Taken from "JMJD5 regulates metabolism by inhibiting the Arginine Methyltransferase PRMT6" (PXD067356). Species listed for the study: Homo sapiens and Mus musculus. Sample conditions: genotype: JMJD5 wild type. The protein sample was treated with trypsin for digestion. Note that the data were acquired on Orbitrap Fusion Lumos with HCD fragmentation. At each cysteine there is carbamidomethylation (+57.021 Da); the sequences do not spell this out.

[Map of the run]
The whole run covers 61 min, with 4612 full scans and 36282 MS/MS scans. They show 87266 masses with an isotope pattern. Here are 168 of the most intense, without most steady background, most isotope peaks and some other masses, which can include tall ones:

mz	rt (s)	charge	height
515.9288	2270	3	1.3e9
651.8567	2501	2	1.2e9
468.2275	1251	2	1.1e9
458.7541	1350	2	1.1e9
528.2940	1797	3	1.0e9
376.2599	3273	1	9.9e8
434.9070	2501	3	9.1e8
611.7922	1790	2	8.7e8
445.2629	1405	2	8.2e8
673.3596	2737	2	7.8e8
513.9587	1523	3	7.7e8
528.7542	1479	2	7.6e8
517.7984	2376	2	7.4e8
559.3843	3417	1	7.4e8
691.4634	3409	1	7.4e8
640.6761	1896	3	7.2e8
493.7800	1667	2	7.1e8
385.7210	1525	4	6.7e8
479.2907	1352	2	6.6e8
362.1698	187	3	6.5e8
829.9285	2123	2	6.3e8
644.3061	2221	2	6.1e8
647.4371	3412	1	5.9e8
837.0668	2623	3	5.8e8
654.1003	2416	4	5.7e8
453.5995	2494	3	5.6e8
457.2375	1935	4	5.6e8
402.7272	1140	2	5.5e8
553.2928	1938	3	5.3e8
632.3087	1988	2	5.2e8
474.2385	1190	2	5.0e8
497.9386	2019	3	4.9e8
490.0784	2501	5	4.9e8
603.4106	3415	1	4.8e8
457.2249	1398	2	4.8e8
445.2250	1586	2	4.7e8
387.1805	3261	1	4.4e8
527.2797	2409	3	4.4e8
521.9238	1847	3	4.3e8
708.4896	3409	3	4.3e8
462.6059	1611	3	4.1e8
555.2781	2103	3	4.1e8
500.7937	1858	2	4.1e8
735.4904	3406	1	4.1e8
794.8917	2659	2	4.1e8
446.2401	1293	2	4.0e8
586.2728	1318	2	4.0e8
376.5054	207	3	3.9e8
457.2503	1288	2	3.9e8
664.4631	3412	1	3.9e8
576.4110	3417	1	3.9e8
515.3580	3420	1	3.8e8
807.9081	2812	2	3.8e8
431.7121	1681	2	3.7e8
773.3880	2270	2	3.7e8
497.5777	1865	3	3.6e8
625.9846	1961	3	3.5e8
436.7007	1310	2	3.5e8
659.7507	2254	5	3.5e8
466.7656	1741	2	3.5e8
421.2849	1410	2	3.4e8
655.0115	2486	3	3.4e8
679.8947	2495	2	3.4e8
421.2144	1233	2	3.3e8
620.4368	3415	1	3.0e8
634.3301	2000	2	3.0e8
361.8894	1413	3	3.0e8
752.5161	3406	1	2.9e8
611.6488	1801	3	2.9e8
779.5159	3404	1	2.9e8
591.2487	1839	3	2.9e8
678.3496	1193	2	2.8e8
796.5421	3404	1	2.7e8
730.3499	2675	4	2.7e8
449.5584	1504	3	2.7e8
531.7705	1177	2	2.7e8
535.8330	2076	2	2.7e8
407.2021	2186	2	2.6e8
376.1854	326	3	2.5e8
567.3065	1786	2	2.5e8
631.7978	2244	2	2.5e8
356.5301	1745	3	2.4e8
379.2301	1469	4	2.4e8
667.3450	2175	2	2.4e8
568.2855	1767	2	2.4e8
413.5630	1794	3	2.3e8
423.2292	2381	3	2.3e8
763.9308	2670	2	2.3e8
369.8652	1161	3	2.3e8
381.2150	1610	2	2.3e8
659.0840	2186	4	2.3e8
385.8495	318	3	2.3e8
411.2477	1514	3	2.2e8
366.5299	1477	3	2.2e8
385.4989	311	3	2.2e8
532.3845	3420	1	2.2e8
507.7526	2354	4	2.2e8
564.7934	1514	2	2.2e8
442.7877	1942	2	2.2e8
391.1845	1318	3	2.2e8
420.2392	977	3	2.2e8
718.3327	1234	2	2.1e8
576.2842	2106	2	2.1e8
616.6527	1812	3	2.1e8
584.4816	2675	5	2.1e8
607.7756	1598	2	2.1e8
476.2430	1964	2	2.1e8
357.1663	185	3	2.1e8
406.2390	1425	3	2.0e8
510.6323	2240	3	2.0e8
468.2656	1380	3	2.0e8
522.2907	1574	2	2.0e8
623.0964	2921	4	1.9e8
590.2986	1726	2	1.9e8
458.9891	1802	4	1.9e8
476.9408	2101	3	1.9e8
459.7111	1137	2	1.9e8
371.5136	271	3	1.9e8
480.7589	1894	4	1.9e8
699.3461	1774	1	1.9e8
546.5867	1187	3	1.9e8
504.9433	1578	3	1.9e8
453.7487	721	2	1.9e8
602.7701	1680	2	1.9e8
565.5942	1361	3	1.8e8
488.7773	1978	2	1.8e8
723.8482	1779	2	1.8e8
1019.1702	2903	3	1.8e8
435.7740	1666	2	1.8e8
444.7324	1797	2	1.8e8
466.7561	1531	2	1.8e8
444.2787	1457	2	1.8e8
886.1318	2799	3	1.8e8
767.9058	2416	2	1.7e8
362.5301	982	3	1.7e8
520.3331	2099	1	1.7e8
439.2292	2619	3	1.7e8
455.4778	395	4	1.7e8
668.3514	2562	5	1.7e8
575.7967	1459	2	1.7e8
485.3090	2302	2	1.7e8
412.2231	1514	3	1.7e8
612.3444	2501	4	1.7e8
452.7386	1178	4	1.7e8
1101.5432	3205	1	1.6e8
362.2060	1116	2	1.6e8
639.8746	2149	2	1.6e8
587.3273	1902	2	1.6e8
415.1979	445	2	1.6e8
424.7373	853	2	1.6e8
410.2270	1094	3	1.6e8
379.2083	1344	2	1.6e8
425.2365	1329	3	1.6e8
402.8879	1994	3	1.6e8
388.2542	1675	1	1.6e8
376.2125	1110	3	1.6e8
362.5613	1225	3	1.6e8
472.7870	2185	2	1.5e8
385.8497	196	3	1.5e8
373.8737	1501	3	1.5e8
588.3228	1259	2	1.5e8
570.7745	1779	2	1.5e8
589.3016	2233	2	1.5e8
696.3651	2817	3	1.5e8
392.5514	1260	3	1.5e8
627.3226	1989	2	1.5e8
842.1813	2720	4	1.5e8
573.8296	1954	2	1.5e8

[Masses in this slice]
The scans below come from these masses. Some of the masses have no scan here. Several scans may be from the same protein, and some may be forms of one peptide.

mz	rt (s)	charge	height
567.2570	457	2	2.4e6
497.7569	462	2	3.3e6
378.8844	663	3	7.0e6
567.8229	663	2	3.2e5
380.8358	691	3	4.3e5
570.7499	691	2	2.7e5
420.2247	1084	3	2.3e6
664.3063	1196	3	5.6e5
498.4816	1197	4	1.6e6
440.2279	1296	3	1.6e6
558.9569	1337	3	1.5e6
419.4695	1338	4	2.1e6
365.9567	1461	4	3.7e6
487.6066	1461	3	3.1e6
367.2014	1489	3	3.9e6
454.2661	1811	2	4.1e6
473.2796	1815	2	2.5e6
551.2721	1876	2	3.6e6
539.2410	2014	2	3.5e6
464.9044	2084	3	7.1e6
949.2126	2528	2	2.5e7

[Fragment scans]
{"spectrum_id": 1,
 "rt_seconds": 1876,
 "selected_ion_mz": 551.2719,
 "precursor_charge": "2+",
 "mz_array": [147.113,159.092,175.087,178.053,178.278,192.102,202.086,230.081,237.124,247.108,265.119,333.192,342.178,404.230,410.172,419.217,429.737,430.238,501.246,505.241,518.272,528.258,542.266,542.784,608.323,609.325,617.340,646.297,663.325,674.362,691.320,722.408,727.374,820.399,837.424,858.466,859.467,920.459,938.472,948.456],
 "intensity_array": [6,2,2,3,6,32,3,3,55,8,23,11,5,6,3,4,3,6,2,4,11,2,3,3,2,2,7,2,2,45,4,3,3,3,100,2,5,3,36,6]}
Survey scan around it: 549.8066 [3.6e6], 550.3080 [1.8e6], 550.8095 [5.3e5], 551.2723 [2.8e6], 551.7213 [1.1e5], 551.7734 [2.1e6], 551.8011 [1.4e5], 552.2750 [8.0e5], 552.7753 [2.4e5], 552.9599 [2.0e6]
Assignments:
  147.11 y1 +K
  333.19 y2 +W
  404.23 y3 +A
  518.27 y4 +N
  617.34 y5 +V
  674.36 y6 +G
  837.42 y7 +Y
  419.22 y7^2
  938.47 y8 +T
  265.12 b2 +YT
  501.25 y4-NH3
  820.40 y7-NH3
  920.46 y8-H2O
  247.11 b2-H2O
  410.17 b3-H2O
  237.12 a2
  542.27 prec-H2O^2
  342.18 int. GVNA
  159.09 Imm-W
Peptide call: YTYGVNAWK, 0.99
Source protein: Zinc finger MYM-type protein 2 (ZMYM2, Q9UBW7)

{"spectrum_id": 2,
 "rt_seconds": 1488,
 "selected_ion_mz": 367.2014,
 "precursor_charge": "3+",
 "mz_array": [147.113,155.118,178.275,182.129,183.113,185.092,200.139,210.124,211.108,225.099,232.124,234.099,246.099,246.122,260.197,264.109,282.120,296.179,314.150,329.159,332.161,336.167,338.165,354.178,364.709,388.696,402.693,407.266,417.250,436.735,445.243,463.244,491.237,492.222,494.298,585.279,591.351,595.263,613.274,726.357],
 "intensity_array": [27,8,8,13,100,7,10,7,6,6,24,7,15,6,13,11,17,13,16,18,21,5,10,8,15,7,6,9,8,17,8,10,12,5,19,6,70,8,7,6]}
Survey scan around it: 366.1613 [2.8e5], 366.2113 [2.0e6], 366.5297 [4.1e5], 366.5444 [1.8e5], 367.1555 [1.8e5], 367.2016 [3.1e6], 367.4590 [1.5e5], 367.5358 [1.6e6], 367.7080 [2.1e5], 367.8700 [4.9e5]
Assignments:
  147.11 y1 +K
  260.20 y2 +L
  407.27 y3 +F
  494.30 y4 +S
  591.35 y5 +P
  296.18 y5^2
  364.71 y6^2 +H
  436.74 y8^2 +GS
  210.12 b2-H2O
  211.11 b2-NH3
  354.18 b4-H2O
  491.24 b5-H2O
  492.22 b5-NH3
  246.12 b5-H2O^2
  338.17 b7-H2O^2
  200.14 a2
  185.09 int. PS
  225.10 int. SH
  264.11 int. GSH-H2O
  282.12 int. GSH
  314.15 int. PSF-H2O
  332.16 int. PSF
  445.24 int. PSFL
Peptide call: QVGSHPSFLK, 0.99
Source protein: Zinc finger MYM-type protein 2 (ZMYM2, Q9UBW7)

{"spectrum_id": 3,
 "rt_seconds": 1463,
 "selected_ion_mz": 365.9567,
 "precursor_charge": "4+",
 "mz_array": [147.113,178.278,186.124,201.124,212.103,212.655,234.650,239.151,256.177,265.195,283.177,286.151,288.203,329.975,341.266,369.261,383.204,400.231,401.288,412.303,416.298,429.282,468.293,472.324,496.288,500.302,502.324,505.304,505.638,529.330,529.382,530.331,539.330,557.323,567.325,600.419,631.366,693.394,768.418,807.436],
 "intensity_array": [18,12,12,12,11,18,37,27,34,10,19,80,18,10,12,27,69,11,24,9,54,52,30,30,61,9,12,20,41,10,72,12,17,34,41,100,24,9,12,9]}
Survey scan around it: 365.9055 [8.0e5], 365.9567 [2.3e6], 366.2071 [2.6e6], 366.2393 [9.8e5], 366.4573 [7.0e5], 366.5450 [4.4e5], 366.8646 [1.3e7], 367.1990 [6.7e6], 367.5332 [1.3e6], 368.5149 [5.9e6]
Assignments:
  147.11 y1 +K
  429.28 y4 +PGK
  530.33 y5 +T
  693.39 y6 +Y
  807.44 y7 +N
  256.18 b2 +VR
  369.26 b3 +I
  500.30 b4 +M
  557.32 b5 +G
  768.42 b7 +PN
  239.15 b2-NH3
  341.27 a3
  529.33 a5
  283.18 int. PGK
Peptide call: VRIMGPNYTPGKK, 0.99
Source protein: Elongation factor 2 (EEF2, P13639)
Another precursor seems to contribute: REPIALIRK (3+, m/z 365.90): b2 286.15, b3 383.20, y3 416.30, b4 496.29, y4 529.38, b5 567.33, y5 600.42

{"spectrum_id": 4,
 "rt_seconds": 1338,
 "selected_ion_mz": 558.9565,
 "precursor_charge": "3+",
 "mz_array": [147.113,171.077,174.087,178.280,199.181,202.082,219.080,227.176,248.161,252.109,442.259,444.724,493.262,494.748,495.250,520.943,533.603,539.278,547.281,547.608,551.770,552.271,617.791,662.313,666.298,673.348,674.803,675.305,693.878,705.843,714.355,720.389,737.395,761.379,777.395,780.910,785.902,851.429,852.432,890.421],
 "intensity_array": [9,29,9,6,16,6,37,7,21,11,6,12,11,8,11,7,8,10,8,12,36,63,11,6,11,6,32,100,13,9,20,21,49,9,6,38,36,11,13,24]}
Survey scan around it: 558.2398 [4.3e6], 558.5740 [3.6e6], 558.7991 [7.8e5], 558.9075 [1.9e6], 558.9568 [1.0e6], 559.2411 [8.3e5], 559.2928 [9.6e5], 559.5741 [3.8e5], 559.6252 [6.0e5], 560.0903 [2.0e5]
Assignments:
  147.11 y1 +K
  248.16 y2 +T
  442.26 y7^2
  693.88 y11^2
  737.40 y12^2 +S
  780.91 y13^2 +S
  520.94 y13^3
  202.08 b2 +NS
  714.36 b12^2
  705.84 b12-NH3^2
  174.09 a2
Peptide call: NSSNFIERRPPETK, 0.90
Source protein: Zinc finger MYM-type protein 2 (ZMYM2, Q9UBW7)

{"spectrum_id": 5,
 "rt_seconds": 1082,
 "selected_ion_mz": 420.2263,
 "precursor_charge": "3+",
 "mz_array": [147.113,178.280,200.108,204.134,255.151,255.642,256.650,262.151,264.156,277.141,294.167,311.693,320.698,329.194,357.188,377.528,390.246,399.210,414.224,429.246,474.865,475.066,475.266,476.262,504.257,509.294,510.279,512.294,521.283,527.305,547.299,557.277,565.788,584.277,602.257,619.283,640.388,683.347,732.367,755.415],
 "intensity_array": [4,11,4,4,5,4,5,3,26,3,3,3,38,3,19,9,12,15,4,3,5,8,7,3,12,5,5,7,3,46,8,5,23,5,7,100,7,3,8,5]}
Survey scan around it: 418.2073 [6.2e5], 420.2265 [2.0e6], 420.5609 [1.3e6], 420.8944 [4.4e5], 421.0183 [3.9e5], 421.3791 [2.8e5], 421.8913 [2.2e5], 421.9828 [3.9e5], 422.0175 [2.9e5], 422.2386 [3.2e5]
Assignments:
  147.11 y1 +K
  390.25 y3 +RS
  527.31 y4 +H
  264.16 y4^2
  640.39 y5 +I
  320.70 y5^2
  755.42 y6 +D
  357.19 b3 +RAE
  504.26 b4 +F
  619.28 b5 +D
  732.37 b6 +I
  509.29 y4-H2O
  510.28 y4-NH3
  255.15 y4-H2O^2
  255.64 y4-NH3^2
  311.69 y5-H2O^2
  602.26 b5-NH3
  329.19 a3
  476.26 a4
  414.22 prec-H2O^3
  294.17 int. HR
Peptide call: RAEFDIHRSK, 0.99
Source protein: GATOR2 complex protein MIOS (MIOS, Q9NXC5)

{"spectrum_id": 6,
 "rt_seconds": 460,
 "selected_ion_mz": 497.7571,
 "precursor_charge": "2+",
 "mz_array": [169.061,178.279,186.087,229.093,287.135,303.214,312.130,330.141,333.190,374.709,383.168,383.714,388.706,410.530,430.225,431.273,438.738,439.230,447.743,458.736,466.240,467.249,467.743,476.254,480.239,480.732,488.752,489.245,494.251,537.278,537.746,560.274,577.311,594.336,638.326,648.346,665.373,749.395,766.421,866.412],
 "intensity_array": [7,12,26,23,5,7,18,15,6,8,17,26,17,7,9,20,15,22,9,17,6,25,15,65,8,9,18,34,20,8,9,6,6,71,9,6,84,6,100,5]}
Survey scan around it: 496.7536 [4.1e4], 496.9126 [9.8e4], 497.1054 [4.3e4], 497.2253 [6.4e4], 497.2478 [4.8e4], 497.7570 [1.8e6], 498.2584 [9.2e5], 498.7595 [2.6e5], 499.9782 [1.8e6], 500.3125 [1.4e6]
Assignments:
  303.21 y2 +RK
  431.27 y3 +Q
  594.34 y4 +Y
  665.37 y5 +A
  333.19 y5^2
  766.42 y6 +T
  383.71 y6^2
  447.74 y7^2 +Q
  229.09 b2 +[+43.0058]-GQ
  330.14 b3 +T
  577.31 y4-NH3
  648.35 y5-NH3
  749.40 y6-NH3
  374.71 y6-H2O^2
  438.74 y7-H2O^2
  439.23 y7-NH3^2
  312.13 b3-H2O
  383.17 b4-H2O
  488.75 prec-H2O^2
  489.25 prec-NH3^2
Peptide call: [+43.0058]-GQTAYQRK, 0.90
Source protein: Zinc finger MYM-type protein 2 (ZMYM2, Q9UBW7) (or a close relative)

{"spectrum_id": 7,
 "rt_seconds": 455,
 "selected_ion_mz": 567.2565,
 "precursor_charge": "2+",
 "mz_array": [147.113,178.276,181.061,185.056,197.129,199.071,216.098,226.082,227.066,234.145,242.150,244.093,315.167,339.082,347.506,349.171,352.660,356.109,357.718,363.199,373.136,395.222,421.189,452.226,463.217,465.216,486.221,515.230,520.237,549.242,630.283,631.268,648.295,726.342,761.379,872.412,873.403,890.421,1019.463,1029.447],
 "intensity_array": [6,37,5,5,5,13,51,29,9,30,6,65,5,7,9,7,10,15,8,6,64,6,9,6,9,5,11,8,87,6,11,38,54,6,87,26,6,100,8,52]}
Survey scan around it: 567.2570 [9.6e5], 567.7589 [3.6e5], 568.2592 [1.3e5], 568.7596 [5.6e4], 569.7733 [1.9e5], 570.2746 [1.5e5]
Assignments:
  147.11 y1 +K
  234.15 y2 +S
  349.17 y3 +D
  463.22 y4 +N
  520.24 y5 +G
  648.30 y6 +Q
  761.38 y7 +L
  890.42 y8 +E
  1019.46 y9 +E
  244.09 b2 +NE
  373.14 b3 +E
  486.22 b4 +L
  630.28 y6-H2O
  631.27 y6-NH3
  872.41 y8-H2O
  873.40 y8-NH3
  226.08 b2-H2O
  227.07 b2-NH3
  356.11 b3-NH3
  216.10 a2
  242.15 int. LQ
Peptide call: NEELQGNDSK, 0.99
Source protein: Zinc finger MYM-type protein 2 (ZMYM2, Q9UBW7)

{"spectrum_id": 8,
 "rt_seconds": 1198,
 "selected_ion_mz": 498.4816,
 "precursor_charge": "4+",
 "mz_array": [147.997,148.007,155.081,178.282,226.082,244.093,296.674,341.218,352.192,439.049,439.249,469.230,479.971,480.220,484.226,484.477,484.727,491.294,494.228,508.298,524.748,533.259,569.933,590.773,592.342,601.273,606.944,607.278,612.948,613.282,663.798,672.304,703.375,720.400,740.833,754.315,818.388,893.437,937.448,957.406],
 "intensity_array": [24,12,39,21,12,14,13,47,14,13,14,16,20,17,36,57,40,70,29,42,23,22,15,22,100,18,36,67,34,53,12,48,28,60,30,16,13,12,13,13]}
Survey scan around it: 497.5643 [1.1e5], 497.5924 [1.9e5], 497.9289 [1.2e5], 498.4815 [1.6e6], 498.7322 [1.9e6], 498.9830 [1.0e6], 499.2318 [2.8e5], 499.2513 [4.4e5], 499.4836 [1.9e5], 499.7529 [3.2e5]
Assignments:
  491.29 y4
  592.34 y5 +T
  296.67 y5^2
  720.40 y6 +Q
  937.45 y8 +GC
  469.23 y8^2
  533.26 y9^2 +Q
  590.77 y10^2 +D
  672.30 y11^2 +Y
  740.83 y12^2 +H
  494.23 y12^3
  569.93 y14^3 +NL
  612.95 y15^3 +E
  484.23 y16^4 +P
  155.08 b2 +GP
  703.38 y6-NH3
  352.19 y6-NH3^2
  524.75 y9-NH3^2
  226.08 int. EN-H2O
  244.09 int. EN
  484.48 y16^4 iso1
  484.73 y16^4 iso2
  613.28 y15^3 iso1
Peptide call: GPENLHYDQGCQTSRTK, 0.99
Source protein: Zinc finger MYM-type protein 2 (ZMYM2, Q9UBW7)

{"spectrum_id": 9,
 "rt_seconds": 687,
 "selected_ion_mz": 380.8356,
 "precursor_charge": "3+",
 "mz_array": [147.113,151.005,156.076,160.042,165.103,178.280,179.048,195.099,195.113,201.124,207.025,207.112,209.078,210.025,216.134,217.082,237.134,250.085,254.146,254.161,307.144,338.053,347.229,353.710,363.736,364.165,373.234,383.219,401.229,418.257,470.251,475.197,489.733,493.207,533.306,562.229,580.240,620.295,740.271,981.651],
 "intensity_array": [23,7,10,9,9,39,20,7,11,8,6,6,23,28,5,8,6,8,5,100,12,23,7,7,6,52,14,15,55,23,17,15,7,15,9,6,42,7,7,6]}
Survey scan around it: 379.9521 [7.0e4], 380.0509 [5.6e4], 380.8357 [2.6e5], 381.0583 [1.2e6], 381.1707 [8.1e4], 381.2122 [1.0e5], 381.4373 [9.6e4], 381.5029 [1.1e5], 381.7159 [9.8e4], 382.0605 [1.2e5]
Assignments:
  147.11 y1 +K
  307.14 y2 +C
  364.17 y3 +G
  493.21 y4 +E
  580.24 y5 +S
  740.27 y6 +C
  254.16 b2 +RP
  401.23 b3 +F
  475.20 y4-H2O
  562.23 y5-H2O
  237.13 b2-NH3
  383.22 b3-H2O
  373.23 a3
  217.08 int. SE
Peptide call: RPFCSEGCK, 0.99
Source protein: Zinc finger MYM-type protein 2 (ZMYM2, Q9UBW7)

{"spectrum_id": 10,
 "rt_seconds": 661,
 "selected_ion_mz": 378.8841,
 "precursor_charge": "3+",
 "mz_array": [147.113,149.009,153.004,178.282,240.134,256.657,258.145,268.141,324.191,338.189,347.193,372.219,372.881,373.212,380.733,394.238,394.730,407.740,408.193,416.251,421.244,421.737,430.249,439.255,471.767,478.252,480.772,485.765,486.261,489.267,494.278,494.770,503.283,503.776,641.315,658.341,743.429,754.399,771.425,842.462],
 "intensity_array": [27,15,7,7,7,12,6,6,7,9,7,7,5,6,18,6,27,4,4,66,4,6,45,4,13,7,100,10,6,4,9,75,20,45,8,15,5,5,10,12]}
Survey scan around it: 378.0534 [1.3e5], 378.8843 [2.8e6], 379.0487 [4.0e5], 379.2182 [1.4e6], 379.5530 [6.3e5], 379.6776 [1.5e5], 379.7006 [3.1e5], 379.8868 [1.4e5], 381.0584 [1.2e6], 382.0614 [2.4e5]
Assignments:
  147.11 y1 +K
  347.19 y3 +AE
  256.66 b4^2
  338.19 b5^2 +Y
  394.73 b6^2 +L
  430.25 b7^2 +A
  494.77 b8^2 +E
  258.15 y2-H2O
  268.14 b2-NH3
  658.34 b5-NH3
  771.43 b6-NH3
  842.46 b7-NH3
  421.24 b7-H2O^2
  421.74 b7-NH3^2
  485.77 b8-H2O^2
  486.26 b8-NH3^2
  372.88 prec-H2O^3
  373.21 prec-NH3^3
Peptide call: QRARYLAEK, 0.99
Source protein: Elongation factor 2 (EEF2, P13639)

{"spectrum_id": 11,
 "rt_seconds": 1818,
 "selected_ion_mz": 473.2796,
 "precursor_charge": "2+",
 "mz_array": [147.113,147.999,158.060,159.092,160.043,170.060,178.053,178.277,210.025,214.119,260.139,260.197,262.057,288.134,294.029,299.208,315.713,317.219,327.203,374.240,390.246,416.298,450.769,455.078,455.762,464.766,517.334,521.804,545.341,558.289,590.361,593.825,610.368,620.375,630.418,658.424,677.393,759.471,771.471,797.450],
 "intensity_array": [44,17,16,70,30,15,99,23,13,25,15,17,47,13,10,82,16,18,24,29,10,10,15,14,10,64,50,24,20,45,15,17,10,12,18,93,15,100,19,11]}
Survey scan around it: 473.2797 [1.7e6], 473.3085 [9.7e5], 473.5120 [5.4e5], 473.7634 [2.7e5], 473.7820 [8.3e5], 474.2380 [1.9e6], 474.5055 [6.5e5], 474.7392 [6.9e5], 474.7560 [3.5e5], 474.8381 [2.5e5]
Assignments:
  147.11 y1 +K
  260.20 y2 +L
  416.30 y3 +R
  545.34 y4 +E
  658.42 y5 +L
  759.47 y6 +T
  288.13 b2 +WT
  260.14 a2
  464.77 prec-NH3^2
  159.09 Imm-W
Peptide call: WTLERLK, 0.99
Source protein: Bifunctional arginine demethylase and lysyl-hydroxylase JMJD6 (JMJD6, Q6NYC1)

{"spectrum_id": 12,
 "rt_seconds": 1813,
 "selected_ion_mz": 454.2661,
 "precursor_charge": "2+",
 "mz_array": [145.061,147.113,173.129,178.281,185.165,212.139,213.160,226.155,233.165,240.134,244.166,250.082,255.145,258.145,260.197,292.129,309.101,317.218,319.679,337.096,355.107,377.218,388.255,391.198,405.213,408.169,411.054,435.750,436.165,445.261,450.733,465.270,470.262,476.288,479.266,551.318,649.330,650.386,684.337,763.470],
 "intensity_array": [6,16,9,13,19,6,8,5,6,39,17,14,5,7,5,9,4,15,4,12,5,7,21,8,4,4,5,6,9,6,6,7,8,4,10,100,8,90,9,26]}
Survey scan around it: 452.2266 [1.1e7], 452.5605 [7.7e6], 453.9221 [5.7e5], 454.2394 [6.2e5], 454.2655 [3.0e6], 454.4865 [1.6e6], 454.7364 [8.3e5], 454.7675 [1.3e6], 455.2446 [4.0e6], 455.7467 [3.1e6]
Assignments:
  147.11 y1 +K
  260.20 y2 +I
  317.22 y3 +G
  388.26 y4 +A
  551.32 y5 +Y
  650.39 y6 +V
  763.47 y7 +L
  145.06 b2 +GS
  258.15 b3 +L
  240.13 b3-H2O
  445.26 prec-H2O^2
  185.17 int. LV-CO
  213.16 int. LV
  292.13 int. YAG
  391.20 int. VYAG
  405.21 int. YAGI
Peptide call: GSLVYAGIK, 0.99
Source protein: GATOR2 complex protein MIOS (MIOS, Q9NXC5)

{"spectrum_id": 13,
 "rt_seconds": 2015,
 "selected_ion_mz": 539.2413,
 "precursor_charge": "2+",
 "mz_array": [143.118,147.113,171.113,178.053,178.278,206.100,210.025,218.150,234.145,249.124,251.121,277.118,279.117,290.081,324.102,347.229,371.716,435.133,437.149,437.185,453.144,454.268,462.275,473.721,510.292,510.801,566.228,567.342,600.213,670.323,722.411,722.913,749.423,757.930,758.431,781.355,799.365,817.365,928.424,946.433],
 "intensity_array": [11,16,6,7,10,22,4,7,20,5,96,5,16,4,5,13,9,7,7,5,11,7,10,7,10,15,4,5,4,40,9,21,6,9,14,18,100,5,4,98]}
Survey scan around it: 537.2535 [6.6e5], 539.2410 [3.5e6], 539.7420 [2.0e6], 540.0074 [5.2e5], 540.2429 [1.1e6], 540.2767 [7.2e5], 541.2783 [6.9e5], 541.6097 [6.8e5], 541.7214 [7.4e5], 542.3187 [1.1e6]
Assignments:
  147.11 y1 +K
  234.15 y2 +S
  347.23 y3 +L
  510.29 y4 +Y
  670.32 y5 +C
  799.37 y6 +E
  946.43 y7 +F
  473.72 y7^2
  279.12 b2 +MF
  781.36 y6-H2O
  928.42 y7-H2O
  251.12 a2
  249.12 int. FE-CO
  277.12 int. FE
  290.08 int. EC
  324.10 int. CY
  435.13 int. ECY-H2O
  437.15 int. FEC
  437.19 int. CYL
  453.14 int. ECY
  566.23 int. ECYL
  600.21 int. FECY
Peptide call: MFECYLSK, 0.99
Source protein: Zinc finger MYM-type protein 2 (ZMYM2, Q9UBW7)

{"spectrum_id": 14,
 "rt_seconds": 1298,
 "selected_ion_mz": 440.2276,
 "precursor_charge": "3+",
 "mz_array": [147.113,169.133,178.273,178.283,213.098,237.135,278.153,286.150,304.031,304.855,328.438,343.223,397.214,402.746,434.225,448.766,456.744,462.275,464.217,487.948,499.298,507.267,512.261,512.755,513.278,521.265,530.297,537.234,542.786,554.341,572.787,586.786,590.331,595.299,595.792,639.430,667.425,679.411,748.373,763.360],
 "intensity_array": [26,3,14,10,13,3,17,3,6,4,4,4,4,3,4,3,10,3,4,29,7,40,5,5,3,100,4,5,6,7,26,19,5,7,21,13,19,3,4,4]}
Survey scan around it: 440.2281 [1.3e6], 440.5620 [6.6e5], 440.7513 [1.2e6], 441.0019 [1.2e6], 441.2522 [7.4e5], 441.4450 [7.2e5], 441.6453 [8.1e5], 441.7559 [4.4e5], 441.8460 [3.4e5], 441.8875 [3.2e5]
Assignments:
  147.11 y1 +K
  278.15 y2 +M
  464.22 y4 +GE
  397.21 y9^3
  286.15 b2 +ER
  513.28 b4 +VQ
  456.74 b7^2 +WRG
  521.27 b8^2 +E
  586.79 b9^2 +M
  512.26 b8-H2O^2
  512.76 b8-NH3^2
  434.23 prec-H2O^3
Peptide call: ERVQWRGEMK, 0.99
Source protein: Zinc finger MYM-type protein 2 (ZMYM2, Q9UBW7)

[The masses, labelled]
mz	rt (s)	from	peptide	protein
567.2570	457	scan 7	NEELQGNDSK	ZMYM2
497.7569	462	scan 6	[+43.0058]-GQTAYQRK	ZMYM2 (or a close relative)
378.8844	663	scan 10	QRARYLAEK	EEF2
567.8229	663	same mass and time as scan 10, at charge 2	QRARYLAEK	EEF2
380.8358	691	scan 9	RPFCSEGCK	ZMYM2
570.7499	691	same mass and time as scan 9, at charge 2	RPFCSEGCK	ZMYM2
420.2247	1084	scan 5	RAEFDIHRSK	MIOS
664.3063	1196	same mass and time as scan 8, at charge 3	GPENLHYDQGCQTSRTK	ZMYM2
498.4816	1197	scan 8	GPENLHYDQGCQTSRTK	ZMYM2
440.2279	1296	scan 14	ERVQWRGEMK	ZMYM2
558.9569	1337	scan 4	NSSNFIERRPPETK	ZMYM2
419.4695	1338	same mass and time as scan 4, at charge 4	NSSNFIERRPPETK	ZMYM2
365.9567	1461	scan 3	VRIMGPNYTPGKK	EEF2
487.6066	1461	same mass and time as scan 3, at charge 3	VRIMGPNYTPGKK	EEF2
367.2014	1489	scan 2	QVGSHPSFLK	ZMYM2
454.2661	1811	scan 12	GSLVYAGIK	MIOS
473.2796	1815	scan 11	WTLERLK	JMJD6
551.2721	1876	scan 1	YTYGVNAWK	ZMYM2
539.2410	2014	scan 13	MFECYLSK	ZMYM2
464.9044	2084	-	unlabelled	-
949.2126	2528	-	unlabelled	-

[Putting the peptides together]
- Scans 1, 2, 4, 6, 7, 8, 9, 13 and 14: 9 peptides of Zinc finger MYM-type protein 2 (ZMYM2, Q9UBW7). These scans cover residues 89-98, 134-147, 341-348, 504-513, 701-709, 779-788, 813-829, 1072-1080 and 1306-1313 of its 1377 residues. 1 of the peptides could also come from a close relative.
- Scans 3 and 10: 2 peptides of Elongation factor 2 (EEF2, P13639). These scans cover residues 427-439 and 630-638 of its 858 residues.
- Scans 5 and 12: 2 peptides of GATOR2 complex protein MIOS (MIOS, Q9NXC5). These scans cover residues 449-457 and 713-722 of its 875 residues.